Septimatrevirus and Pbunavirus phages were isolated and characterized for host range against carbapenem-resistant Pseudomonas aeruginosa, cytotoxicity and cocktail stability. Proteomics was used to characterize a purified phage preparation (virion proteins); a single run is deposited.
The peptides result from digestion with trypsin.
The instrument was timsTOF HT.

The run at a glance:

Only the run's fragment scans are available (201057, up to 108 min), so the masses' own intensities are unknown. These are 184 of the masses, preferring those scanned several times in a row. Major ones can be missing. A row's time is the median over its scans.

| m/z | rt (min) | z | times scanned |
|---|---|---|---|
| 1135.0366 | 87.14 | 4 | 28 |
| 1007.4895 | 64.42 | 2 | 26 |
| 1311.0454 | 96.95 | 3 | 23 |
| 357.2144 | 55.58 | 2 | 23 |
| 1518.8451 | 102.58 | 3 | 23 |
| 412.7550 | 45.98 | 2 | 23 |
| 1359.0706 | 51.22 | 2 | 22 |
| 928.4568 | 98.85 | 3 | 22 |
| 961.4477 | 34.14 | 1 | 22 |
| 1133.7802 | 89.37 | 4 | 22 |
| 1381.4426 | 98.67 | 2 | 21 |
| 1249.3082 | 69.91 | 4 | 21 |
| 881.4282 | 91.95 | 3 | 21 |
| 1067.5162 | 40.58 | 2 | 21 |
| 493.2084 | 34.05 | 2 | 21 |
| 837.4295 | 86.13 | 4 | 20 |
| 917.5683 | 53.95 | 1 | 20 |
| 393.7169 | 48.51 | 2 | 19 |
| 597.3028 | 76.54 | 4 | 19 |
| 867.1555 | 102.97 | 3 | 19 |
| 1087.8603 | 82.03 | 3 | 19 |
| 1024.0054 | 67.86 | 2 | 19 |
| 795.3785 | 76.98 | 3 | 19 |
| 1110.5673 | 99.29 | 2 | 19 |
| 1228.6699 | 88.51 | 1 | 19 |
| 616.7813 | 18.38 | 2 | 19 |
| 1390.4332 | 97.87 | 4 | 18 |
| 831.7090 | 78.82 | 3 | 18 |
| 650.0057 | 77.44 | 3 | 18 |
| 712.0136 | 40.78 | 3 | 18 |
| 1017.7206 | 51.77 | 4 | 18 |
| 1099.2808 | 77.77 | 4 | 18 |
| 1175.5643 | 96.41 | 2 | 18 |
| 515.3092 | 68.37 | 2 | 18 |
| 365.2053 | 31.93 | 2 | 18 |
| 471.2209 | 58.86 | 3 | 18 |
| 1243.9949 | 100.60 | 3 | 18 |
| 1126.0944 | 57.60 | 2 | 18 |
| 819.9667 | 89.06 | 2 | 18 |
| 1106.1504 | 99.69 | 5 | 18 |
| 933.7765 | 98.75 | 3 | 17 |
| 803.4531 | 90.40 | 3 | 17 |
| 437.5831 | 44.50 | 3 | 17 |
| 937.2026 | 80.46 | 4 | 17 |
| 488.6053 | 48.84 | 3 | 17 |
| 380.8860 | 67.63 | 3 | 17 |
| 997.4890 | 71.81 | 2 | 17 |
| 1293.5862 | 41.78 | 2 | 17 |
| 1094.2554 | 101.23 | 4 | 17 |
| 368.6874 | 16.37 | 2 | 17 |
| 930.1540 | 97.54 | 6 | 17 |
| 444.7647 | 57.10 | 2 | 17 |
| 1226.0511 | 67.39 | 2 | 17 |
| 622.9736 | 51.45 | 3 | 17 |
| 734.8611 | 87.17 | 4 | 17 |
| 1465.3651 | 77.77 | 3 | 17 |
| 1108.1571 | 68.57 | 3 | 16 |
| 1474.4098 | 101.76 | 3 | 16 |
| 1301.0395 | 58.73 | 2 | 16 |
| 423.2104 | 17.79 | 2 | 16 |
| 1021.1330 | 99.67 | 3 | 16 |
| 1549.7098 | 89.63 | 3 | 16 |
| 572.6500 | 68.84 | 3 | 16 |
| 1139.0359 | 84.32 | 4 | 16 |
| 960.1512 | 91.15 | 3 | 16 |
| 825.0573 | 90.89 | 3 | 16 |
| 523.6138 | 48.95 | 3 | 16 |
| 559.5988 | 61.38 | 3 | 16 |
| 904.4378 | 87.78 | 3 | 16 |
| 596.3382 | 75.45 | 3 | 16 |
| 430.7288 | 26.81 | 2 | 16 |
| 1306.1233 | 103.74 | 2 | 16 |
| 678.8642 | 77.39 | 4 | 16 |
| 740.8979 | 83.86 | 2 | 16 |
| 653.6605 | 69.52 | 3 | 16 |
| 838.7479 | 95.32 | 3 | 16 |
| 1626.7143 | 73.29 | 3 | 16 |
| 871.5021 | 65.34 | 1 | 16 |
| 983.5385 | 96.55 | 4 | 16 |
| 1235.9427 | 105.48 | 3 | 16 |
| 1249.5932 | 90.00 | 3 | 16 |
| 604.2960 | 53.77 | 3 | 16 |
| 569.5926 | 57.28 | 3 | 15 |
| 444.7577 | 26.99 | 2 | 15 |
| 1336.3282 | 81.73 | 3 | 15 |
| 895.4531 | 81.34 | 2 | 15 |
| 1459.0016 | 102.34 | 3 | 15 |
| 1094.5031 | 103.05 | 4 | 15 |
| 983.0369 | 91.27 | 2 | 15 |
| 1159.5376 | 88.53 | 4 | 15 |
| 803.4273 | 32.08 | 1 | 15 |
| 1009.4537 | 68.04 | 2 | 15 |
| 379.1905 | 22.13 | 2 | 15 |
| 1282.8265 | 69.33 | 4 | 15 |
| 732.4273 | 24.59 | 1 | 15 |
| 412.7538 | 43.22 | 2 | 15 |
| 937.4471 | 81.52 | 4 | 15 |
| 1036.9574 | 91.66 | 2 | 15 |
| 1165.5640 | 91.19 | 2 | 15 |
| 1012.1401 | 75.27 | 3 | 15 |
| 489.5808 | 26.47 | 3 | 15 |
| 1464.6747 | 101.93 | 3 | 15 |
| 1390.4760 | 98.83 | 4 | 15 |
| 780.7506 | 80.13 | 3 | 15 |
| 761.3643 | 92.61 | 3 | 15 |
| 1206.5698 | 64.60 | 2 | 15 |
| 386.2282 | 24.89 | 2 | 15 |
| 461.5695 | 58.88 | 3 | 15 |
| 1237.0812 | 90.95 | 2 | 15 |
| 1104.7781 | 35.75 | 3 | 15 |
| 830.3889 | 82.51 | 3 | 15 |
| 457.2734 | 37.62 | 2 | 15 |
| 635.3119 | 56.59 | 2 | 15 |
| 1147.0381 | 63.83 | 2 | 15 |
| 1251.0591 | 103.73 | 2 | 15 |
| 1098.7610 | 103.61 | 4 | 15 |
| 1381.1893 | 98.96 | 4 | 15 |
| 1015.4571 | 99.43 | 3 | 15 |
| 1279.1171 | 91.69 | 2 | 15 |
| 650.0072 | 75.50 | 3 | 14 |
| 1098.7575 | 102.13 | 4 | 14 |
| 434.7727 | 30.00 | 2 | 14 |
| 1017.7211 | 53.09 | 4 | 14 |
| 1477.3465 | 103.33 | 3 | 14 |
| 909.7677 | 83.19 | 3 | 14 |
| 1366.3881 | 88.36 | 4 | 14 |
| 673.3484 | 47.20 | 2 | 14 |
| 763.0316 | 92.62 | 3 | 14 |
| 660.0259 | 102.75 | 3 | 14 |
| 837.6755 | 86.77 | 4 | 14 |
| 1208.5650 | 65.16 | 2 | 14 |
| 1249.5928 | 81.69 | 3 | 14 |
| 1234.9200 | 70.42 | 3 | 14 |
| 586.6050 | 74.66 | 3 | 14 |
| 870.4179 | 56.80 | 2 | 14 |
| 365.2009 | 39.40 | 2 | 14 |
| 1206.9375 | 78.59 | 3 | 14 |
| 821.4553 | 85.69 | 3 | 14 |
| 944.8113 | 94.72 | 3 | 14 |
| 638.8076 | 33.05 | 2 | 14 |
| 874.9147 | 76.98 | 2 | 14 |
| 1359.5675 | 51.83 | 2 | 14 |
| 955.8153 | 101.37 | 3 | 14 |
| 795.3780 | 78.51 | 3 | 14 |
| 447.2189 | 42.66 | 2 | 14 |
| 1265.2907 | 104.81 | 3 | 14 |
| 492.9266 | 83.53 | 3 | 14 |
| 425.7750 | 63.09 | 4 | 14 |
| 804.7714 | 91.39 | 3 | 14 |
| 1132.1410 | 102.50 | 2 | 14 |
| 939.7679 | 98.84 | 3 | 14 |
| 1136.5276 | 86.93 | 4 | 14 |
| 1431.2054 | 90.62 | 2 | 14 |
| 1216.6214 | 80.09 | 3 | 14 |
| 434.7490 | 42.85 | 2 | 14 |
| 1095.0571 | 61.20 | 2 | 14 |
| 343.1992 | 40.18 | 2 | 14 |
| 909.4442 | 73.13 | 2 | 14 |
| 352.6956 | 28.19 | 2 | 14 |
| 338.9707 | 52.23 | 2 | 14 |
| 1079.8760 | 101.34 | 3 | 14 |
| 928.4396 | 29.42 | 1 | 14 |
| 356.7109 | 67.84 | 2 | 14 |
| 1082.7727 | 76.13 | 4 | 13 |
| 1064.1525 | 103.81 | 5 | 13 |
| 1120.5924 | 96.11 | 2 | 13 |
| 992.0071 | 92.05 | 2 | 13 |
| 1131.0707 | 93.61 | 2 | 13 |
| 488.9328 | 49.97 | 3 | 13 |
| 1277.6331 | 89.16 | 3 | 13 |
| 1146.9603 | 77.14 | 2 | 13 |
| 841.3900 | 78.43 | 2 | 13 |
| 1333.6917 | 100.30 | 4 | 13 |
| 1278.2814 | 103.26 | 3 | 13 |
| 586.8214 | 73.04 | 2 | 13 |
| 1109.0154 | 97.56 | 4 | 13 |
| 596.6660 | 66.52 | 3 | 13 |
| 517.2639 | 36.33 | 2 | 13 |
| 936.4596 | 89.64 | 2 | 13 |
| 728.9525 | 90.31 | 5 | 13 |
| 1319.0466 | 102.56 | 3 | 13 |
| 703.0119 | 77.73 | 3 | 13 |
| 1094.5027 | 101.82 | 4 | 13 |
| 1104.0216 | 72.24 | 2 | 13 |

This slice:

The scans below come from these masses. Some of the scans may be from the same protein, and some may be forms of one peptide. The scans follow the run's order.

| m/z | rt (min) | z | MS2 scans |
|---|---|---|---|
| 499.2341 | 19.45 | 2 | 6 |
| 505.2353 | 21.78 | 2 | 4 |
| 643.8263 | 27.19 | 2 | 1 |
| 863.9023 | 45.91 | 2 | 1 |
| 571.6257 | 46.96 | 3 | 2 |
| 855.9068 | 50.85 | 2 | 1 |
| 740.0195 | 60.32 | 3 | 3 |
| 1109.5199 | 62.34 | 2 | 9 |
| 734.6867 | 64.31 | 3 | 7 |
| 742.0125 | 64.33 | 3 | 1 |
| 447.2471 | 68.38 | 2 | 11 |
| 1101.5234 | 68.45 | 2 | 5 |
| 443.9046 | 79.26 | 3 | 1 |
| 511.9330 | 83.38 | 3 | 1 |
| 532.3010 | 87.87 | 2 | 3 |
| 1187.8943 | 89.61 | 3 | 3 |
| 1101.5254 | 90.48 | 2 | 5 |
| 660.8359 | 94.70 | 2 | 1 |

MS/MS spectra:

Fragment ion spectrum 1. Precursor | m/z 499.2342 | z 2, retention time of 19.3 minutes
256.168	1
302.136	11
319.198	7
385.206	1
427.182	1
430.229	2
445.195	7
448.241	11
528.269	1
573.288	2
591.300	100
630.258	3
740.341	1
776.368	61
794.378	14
Annotation: no ion series assigned
Top candidate: none found

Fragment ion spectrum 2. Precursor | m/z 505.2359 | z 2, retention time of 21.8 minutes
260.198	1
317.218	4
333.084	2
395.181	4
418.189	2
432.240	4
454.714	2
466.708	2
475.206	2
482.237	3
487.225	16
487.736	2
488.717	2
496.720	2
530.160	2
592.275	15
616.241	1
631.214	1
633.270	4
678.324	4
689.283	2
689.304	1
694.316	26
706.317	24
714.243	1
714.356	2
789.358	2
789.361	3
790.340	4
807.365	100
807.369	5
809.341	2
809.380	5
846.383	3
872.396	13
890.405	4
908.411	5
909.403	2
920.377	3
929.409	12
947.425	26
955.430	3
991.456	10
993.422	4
Annotation: y7 (807.365), y6 (706.317), y5 (592.275), y8 (908.411), y8-H2O (890.405), y4 (432.240), y7-NH3 (790.340), y7-H2O(2+) (395.181), y3 (317.218), precursor-NH3(2+) (496.720), y6-NH3 (689.283), y7-H2O (789.358), y8(2+) (454.714), int. C(cam)DG (333.084), b4 (418.189), y2 (260.198)
Top candidate: TTTNC(cam)DGIK
Match confidence: 0.99

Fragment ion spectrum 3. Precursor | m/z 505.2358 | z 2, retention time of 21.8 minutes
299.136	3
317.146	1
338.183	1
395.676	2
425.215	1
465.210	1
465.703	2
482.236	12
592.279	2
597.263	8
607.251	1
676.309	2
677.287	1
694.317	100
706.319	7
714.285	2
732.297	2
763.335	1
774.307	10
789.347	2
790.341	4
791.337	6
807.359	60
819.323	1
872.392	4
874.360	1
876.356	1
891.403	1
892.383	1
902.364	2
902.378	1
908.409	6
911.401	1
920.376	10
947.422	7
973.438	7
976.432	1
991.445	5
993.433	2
Same precursor as scan 2 and at about the same time. The peaks in common include scan 2's y5, y6, y7 and y8.
Annotation: y7 (807.359), y6 (706.319), y8 (908.409), y7-NH3 (790.341), int. TTN-H2O (299.136), y7-NH3(2+) (395.676), y5 (592.279), y7-H2O (789.347), y8-NH3 (891.403), int. TTN (317.146)
Top candidate: TTTNC(cam)DGIK
Match confidence: 0.98

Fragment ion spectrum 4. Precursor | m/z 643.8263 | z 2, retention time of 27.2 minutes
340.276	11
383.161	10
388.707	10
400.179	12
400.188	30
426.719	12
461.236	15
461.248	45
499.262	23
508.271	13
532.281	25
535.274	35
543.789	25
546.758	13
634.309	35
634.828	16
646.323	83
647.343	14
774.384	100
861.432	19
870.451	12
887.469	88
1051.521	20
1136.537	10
Annotation: y7 (774.384), y8 (887.469), y6 (646.323), y4 (461.248), y10-NH3(2+) (535.274), y5 (532.281), y10(2+) (543.789), y9-H2O(2+) (499.262), precursor-H2O(2+) (634.828), y9(2+) (508.271), b4 (400.179), y8-NH3 (870.451), b4-NH3 (383.161)
Top candidate: AEAQLQNASAQR
Match confidence: 0.99

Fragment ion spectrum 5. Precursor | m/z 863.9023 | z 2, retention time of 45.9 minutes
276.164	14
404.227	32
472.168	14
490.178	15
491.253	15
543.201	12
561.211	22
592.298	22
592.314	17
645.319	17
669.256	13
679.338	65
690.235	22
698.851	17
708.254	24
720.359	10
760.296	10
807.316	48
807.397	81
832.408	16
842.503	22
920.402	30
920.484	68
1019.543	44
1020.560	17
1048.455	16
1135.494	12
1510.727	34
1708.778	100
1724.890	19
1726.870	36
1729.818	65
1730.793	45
Annotation: y8 (807.397), y9 (920.484), y7 (679.338), b8 (807.316), y10 (1019.543), y15 (1510.727), y4 (404.227), b9 (920.402), b7 (708.254), b7-H2O (690.235), b6 (561.211), y6 (592.298), b10 (1048.455), b5 (490.178), y5 (491.253), y2 (276.164), b5-H2O (472.168), b11 (1135.494), b6-H2O (543.201)
Top candidate: SEDSAAM(ox)VIQSTSGATR
Match confidence: 0.99
Source protein: Baseplate (A0A6M4B767, Pseudomonas phage Epa15)

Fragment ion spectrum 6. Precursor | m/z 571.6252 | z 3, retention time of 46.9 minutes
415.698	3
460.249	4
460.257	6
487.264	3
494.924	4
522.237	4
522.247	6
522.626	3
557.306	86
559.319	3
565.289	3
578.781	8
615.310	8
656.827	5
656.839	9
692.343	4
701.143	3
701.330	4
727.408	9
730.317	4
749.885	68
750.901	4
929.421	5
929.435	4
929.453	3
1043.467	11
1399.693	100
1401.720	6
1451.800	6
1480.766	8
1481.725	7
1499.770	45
Annotation: y12 (1399.693), y5 (557.306), y13(2+) (749.885), b9 (1043.467), y11(2+) (656.839), b10(2+) (578.781), y13-H2O (1480.766), b13 (1481.725), b8 (929.435), b9(2+) (522.237), y4 (460.249)
Top candidate: DVVSNREENLPEVGR
Match confidence: 0.99

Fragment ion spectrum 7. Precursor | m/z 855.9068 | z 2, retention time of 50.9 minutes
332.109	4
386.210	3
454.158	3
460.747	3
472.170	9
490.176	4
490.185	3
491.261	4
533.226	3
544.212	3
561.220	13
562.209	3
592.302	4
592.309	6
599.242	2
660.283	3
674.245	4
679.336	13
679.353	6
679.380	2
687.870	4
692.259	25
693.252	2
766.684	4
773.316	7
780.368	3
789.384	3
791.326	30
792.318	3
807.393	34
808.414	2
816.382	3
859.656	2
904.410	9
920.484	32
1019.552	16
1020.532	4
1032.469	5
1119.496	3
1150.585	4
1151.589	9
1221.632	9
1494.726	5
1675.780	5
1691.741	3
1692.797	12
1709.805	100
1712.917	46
Relative to scan 5, the neutral mass is about 15.99 Da lighter. The peaks in common include that scan's b5, b6, y5, y6, y7, y8, y9 and y10. Moved by the same mass: scan 5's b7 to 692.259, b8 to 791.326, b9 to 904.410, b10 to 1032.469, b11 to 1119.496.
Annotation: y8 (807.393), y9 (920.484), b8 (791.326), b7 (692.259), y10 (1019.552), b6 (561.220), y7 (679.336), b9 (904.410), b5-H2O (472.170), y12 (1221.632), b8-H2O (773.316), y15 (1494.726), b10 (1032.469), b7-H2O (674.245), y5 (491.261), b3 (332.109), y11 (1150.585), b5 (490.176), y6 (592.302), y8-H2O (789.384), b11 (1119.496), y9(2+) (460.747), y4-H2O (386.210)
Top candidate: SEDSAAMVIQSTSGATR
Match confidence: 0.99
Source protein: Baseplate (A0A6M4B767, Pseudomonas phage Epa15)

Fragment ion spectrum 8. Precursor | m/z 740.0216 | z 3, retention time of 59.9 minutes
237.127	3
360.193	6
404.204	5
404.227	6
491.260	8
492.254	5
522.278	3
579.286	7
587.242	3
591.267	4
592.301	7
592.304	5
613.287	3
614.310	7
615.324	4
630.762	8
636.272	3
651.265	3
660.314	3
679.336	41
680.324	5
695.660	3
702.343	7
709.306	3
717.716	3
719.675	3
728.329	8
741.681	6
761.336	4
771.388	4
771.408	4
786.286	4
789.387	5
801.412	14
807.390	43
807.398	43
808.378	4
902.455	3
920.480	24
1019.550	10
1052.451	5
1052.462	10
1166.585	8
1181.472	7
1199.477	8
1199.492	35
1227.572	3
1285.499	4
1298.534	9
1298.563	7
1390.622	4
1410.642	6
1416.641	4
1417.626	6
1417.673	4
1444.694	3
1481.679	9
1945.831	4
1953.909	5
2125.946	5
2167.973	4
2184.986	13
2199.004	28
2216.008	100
Compared with scan 5, this peptide measures about 491.25 Da heavier. Shared peaks include that scan's y4, y5, y6, y7, y8, y9 and y10. Moved by the same mass: that scan's b6 to 1052.451 (b10 here), b7 to 1199.492 (b11 here), b8 to 1298.563 (b12 here).
Annotation: y8 (807.398), y7 (679.336), b11 (1199.492), y9 (920.480), y10 (1019.550), y5 (491.260), y11 (1166.585), b5 (579.286), b12 (1298.563), b11-H2O (1181.472), b3-H2O (360.193), y4 (404.227), b10 (1052.451), b4 (492.254), y6 (592.304), y8-H2O (789.387), y8(2+) (404.204), y19 (1953.909), a2 (237.127)
Top candidate: YTINSEDSAAM(ox)VIQSTSGATR
Match confidence: 0.99
Source protein: Baseplate (A0A6M4B767, Pseudomonas phage Epa15)

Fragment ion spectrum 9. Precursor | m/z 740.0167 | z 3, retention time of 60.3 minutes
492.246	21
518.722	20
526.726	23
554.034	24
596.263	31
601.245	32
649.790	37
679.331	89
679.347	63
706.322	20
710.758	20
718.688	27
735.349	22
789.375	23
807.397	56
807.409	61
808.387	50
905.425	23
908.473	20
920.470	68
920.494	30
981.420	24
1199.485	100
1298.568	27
Same precursor as scan 8 and at about the same time. Recurring here: scan 8's b4, b11, b12, y7, y8 and y9.
Annotation: b11 (1199.485), y7 (679.331), y9 (920.470), y8 (807.397), b12 (1298.568), b9 (981.420), y8-H2O (789.375), b4 (492.246)
Top candidate: YTINSEDSAAM(ox)VIQSTSGATR
Match confidence: 0.90
Source protein: Baseplate (A0A6M4B767, Pseudomonas phage Epa15)

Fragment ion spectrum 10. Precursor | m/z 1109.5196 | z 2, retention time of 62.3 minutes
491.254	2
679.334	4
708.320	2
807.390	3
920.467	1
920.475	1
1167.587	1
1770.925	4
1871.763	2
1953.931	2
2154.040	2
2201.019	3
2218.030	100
The same neutral mass as scan 9, at another charge, but 2 min later. The peaks in common include scan 9's y7, y8 and y9.
Annotation: precursor (2218.030), y7 (679.334), y8 (807.390), y5 (491.254), b6 (708.320), y9 (920.475)
Top candidate: YTINSEDSAAM(ox)VIQSTSGATR
Match confidence: 0.90
Source protein: Baseplate (A0A6M4B767, Pseudomonas phage Epa15)

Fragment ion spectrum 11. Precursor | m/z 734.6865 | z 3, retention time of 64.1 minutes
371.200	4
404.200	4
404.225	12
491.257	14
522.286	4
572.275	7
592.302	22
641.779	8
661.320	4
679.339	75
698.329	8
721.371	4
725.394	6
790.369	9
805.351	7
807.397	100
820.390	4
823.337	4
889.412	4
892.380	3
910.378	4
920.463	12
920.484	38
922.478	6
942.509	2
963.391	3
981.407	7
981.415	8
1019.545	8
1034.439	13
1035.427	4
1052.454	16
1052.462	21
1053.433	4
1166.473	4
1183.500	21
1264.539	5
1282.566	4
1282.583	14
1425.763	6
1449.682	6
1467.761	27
Relative to scan 10, this peptide measures about 15.99 Da lighter. Recurring here: that scan's y5, y7, y8 and y9.
Annotation: y8 (807.397), y7 (679.339), y9 (920.484), y6 (592.302), b11 (1183.500), b10 (1052.454), y5 (491.257), b10-H2O (1034.439), y4 (404.225), y8-NH3 (790.369), b9 (981.415), y10 (1019.545), b12-H2O (1264.539), y7-H2O (661.320), y8(2+) (404.200), b11-NH3 (1166.473), b12 (1282.566), b7 (823.337), b10-NH3 (1035.427), b8 (910.378), b9-H2O (963.391), b8-H2O (892.380)
Top candidate: YTINSEDSAAMVIQSTSGATR
Match confidence: 0.99
Source protein: Baseplate (A0A6M4B767, Pseudomonas phage Epa15)

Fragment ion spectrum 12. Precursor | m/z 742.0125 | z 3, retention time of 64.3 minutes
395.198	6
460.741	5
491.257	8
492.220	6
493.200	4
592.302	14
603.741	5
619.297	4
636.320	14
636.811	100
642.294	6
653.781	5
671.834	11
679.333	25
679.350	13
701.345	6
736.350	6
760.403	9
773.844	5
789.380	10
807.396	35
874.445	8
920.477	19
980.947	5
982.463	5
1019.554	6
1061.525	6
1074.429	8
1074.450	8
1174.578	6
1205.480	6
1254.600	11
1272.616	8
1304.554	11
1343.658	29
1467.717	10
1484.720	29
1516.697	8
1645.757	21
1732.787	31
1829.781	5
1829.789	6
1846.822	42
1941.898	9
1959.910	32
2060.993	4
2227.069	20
Compared with scan 11, this peptide measures about 21.98 Da heavier. Shared peaks include scan 11's y5, y6, y7, y8, y9 and y10. Moved by the same mass: scan 11's b10 to 1074.429, b11 to 1205.480, b12 to 1304.554.
Annotation: y18 (1846.822), y8 (807.396), y19 (1959.910), y17 (1732.787), y7 (679.333), y16 (1645.757), y9 (920.477), y6 (592.302), b12 (1304.554), y8-H2O (789.380), y19-H2O (1941.898), y15 (1516.697), b10 (1074.429), y5 (491.257), y10 (1019.554), b11 (1205.480), y18-NH3 (1829.789), y8-H2O(2+) (395.198), y9(2+) (460.741), y20 (2060.993)
Top candidate: YTINSEDSAAMVIQSTSGATR with a sodium ion in place of a proton (+21.982 Da); the site is not settled
Match confidence: 0.90
Source protein: Baseplate (A0A6M4B767, Pseudomonas phage Epa15)

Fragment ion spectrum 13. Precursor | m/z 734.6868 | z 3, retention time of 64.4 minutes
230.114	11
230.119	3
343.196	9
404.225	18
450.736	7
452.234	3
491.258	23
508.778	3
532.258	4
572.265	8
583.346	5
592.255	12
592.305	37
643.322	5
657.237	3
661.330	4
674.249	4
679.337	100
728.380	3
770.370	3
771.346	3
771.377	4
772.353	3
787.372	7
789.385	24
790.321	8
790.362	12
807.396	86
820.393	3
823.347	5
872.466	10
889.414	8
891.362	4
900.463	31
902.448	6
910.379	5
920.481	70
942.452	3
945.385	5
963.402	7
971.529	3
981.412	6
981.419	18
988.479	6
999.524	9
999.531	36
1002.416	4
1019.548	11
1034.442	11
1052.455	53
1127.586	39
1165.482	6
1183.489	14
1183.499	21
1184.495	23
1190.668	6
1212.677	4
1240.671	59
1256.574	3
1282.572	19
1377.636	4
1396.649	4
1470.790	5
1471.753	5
Same precursor as scan 11 and at about the same time. Shared peaks include scan 11's b12, y4, y5, y6, y7, y8, y9 and y10.
Annotation: y7 (679.337), y8 (807.396), y9 (920.481), b10 (1052.455), y6 (592.305), y8-H2O (789.385), y5 (491.258), b12 (1282.572), y4 (404.225), b9 (981.419), b11 (1183.489), y8-NH3 (790.362), y10 (1019.548), int. SAA (230.114), b10-H2O (1034.442), b9-H2O (963.402), b11-H2O (1165.482), b7 (823.347), b8 (910.379), y7-H2O (661.330), b13-H2O (1377.636), y9-NH3(2+) (452.234)
Top candidate: YTINSEDSAAMVIQSTSGATR
Match confidence: 0.99
Source protein: Baseplate (A0A6M4B767, Pseudomonas phage Epa15)

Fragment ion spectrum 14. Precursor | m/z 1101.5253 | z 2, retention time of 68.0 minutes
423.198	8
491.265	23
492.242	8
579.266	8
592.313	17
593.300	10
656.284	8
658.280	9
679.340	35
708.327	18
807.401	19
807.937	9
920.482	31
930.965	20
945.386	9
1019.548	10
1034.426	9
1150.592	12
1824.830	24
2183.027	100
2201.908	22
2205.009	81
The same neutral mass as scan 11, at another charge, but 4 min later. The peaks in common include scan 11's y5, y6, y7, y8, y9 and y10.
Annotation: y7 (679.340), y9 (920.482), y18 (1824.830), y5 (491.265), y8 (807.401), b6 (708.327), y6 (592.313), y11 (1150.592), y10 (1019.548), b10-H2O (1034.426), b5 (579.266), b4 (492.242)
Top candidate: YTINSEDSAAMVIQSTSGATR
Match confidence: 0.99
Source protein: Baseplate (A0A6M4B767, Pseudomonas phage Epa15)

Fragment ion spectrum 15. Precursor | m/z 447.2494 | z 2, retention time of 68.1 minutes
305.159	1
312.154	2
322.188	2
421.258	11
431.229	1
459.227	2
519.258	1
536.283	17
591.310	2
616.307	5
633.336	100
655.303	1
Annotation: y5 (633.336), y4 (536.283), y3 (421.258), y5-NH3 (616.307), y2 (322.188), int. PDV (312.154), int. PDVF (459.227), y4-NH3 (519.258), y2-NH3 (305.159)
Top candidate: FIPDVFR
Match confidence: 0.99
Source protein: Baseplate (A0A6M4B767, Pseudomonas phage Epa15)

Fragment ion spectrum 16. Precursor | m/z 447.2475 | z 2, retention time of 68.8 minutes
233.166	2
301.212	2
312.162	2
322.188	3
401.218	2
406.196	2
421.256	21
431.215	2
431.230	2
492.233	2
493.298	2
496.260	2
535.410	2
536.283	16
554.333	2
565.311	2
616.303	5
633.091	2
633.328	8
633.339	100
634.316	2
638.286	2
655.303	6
The same precursor as scan 15. Recurring here: that scan's y2, y3, y4 and y5.
Annotation: y5 (633.339), y3 (421.256), y4 (536.283), y5-NH3 (616.303), y2 (322.188), a2 (233.166)
Top candidate: FIPDVFR
Match confidence: 0.98
Source protein: Baseplate (A0A6M4B767, Pseudomonas phage Epa15)

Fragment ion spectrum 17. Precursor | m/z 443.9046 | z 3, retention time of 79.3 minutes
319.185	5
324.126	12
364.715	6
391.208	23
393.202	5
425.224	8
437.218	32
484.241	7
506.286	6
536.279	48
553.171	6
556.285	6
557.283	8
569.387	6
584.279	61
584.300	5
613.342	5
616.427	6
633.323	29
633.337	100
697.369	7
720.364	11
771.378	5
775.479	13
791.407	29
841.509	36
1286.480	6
Annotation: y5 (633.337), b5 (584.279), y4 (536.279), b4 (437.218), b3 (324.126), b6 (697.369), a5 (556.285), y6-H2O(2+) (364.715)
Top candidate: EHGLFIPDVFR
Match confidence: 0.99
Source protein: Baseplate (A0A6M4B767, Pseudomonas phage Epa15)

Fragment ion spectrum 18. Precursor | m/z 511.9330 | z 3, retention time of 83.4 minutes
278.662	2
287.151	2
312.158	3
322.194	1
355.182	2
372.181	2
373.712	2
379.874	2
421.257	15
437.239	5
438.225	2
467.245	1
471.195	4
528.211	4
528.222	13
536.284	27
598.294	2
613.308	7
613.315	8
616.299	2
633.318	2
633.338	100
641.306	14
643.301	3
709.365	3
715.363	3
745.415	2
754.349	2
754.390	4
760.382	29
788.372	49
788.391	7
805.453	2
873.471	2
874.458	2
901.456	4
Annotation: y5 (633.338), b6 (788.372), a6 (760.382), y4 (536.284), y3 (421.257), b5 (641.306), b4 (528.222), a5 (613.308), b3 (471.195), b7 (901.456), int. PDV (312.158), y6(2+) (373.712), y2 (322.194)
Top candidate: (cam)-FEHGLFIPDVFR
Match confidence: 0.35
Other candidates: FEH(cam)GLFIPDVFR - 0.30; none of these - 0.35
Positional isomers that this scan does not fully resolve.
Source protein: Baseplate (A0A6M4B767, Pseudomonas phage Epa15), if the peptide is right

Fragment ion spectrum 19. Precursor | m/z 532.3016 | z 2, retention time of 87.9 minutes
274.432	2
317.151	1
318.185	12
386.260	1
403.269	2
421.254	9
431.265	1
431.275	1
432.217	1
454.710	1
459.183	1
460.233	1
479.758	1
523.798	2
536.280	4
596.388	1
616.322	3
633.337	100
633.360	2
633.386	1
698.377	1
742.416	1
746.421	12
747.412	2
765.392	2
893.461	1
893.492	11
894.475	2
Compared with scan 15, the neutral mass is about 170.10 Da heavier. Recurring here: scan 15's y3, y4 and y5.
Annotation: y5 (633.337), y6 (746.421), b3 (318.185), y7 (893.492), y3 (421.254), y4 (536.280), a4 (403.269), b4 (431.265), b7 (742.416)
Top candidate: GLFIPDVFR
Match confidence: 0.99
Source protein: Baseplate (A0A6M4B767, Pseudomonas phage Epa15)

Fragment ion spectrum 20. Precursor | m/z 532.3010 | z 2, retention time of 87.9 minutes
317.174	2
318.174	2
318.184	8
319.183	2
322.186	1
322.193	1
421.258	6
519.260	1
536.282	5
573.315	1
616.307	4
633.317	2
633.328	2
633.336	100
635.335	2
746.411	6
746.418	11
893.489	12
The same precursor as scan 19 and at about the same time. Recurring here: that scan's b3, y3, y4, y5, y6 and y7.
Annotation: y5 (633.336), y7 (893.489), y6 (746.418), b3 (318.184), y3 (421.258), y4 (536.282), y5-NH3 (616.307), y5(2+) (317.174), y2 (322.186), y4-NH3 (519.260)
Top candidate: GLFIPDVFR
Match confidence: 0.99
Source protein: Baseplate (A0A6M4B767, Pseudomonas phage Epa15)

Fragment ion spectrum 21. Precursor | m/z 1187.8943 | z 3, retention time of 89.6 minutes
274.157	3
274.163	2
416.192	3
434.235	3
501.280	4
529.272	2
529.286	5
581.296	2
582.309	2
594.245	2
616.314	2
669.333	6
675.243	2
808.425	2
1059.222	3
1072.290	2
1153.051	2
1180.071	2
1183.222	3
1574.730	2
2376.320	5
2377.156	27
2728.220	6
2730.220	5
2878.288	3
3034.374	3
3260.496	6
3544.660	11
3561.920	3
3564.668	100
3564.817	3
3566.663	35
Annotation: no ion series assigned
Top candidate: no confident match

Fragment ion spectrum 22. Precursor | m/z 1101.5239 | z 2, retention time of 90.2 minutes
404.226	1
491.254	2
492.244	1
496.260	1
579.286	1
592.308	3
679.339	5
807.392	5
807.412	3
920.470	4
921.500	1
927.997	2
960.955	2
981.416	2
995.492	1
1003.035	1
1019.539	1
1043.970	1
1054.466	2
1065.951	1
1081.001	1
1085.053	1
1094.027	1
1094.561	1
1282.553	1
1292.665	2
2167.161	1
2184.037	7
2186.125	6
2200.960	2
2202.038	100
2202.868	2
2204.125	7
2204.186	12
Same precursor as scan 14, but 22 min later. The peaks in common include that scan's b4, y5, y6, y7, y8, y9 and y10.
Annotation: precursor (2202.038), y8 (807.392), y7 (679.339), y9 (920.470), y6 (592.308), b9 (981.416), y5 (491.254), y13 (1292.665), y19-NH3(2+) (960.955), b12 (1282.553), b5 (579.286), y10 (1019.539), y4 (404.226), b4 (492.244)
Top candidate: YTINSEDSAAMVIQSTSGATR
Match confidence: 0.99
Source protein: Baseplate (A0A6M4B767, Pseudomonas phage Epa15)

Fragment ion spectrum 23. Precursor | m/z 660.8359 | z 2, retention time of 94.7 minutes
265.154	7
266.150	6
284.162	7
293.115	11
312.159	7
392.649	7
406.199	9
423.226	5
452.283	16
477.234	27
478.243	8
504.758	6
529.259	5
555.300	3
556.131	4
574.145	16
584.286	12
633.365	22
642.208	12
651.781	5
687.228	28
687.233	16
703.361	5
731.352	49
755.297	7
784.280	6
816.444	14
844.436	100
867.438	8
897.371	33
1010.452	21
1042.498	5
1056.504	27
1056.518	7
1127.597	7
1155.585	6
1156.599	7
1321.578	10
Annotation: b7 (844.436), b6 (731.352), y4 (477.234), a7 (816.444), b5 (584.286), a10 (1127.597), y2 (265.154), b9 (1056.518), b10 (1155.585), a6 (703.361)
Top candidate: FEHGLFIPDVF
Match confidence: 0.99
Source protein: Baseplate (A0A6M4B767, Pseudomonas phage Epa15)

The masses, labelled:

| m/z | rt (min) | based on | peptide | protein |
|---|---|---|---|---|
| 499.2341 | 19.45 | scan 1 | unassigned | - |
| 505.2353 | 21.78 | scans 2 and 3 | TTTNC(cam)DGIK | - |
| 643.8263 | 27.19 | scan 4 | AEAQLQNASAQR | - |
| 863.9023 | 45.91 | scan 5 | SEDSAAM(ox)VIQSTSGATR | Baseplate (A0A6M4B767) |
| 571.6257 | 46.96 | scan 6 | DVVSNREENLPEVGR | - |
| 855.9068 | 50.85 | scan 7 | SEDSAAMVIQSTSGATR | Baseplate (A0A6M4B767) |
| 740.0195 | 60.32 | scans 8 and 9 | YTINSEDSAAM(ox)VIQSTSGATR | Baseplate (A0A6M4B767) |
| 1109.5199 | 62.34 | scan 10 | YTINSEDSAAM(ox)VIQSTSGATR | Baseplate (A0A6M4B767) |
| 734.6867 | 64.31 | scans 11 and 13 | YTINSEDSAAMVIQSTSGATR | Baseplate (A0A6M4B767) |
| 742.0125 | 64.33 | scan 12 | YTINSEDSAAMVIQSTSGATR with a sodium ion in place of a proton (+21.982 Da); the site is not settled | Baseplate (A0A6M4B767) |
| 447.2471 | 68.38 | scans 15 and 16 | FIPDVFR | Baseplate (A0A6M4B767) |
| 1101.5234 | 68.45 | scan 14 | YTINSEDSAAMVIQSTSGATR | Baseplate (A0A6M4B767) |
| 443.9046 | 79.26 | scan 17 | EHGLFIPDVFR | Baseplate (A0A6M4B767) |
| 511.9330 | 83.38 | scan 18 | (cam)-FEHGLFIPDVFR (only a guess) | Baseplate (A0A6M4B767), if the peptide is right |
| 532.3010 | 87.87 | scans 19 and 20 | GLFIPDVFR | Baseplate (A0A6M4B767) |
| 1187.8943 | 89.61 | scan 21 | unassigned | - |
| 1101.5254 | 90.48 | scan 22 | YTINSEDSAAMVIQSTSGATR | Baseplate (A0A6M4B767) |
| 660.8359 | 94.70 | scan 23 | FEHGLFIPDVF | Baseplate (A0A6M4B767) |

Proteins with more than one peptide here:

- Scans 5, 7, 8, 9, 10, 11, 12, 13, 14, 15, 16, 17, 19, 20, 22 and 23: 6 peptides of Baseplate (A0A6M4B767, Pseudomonas phage Epa15). These scans cover residues 125-136 and 138-158 of its 221 residues. Scan 18 may belong here too.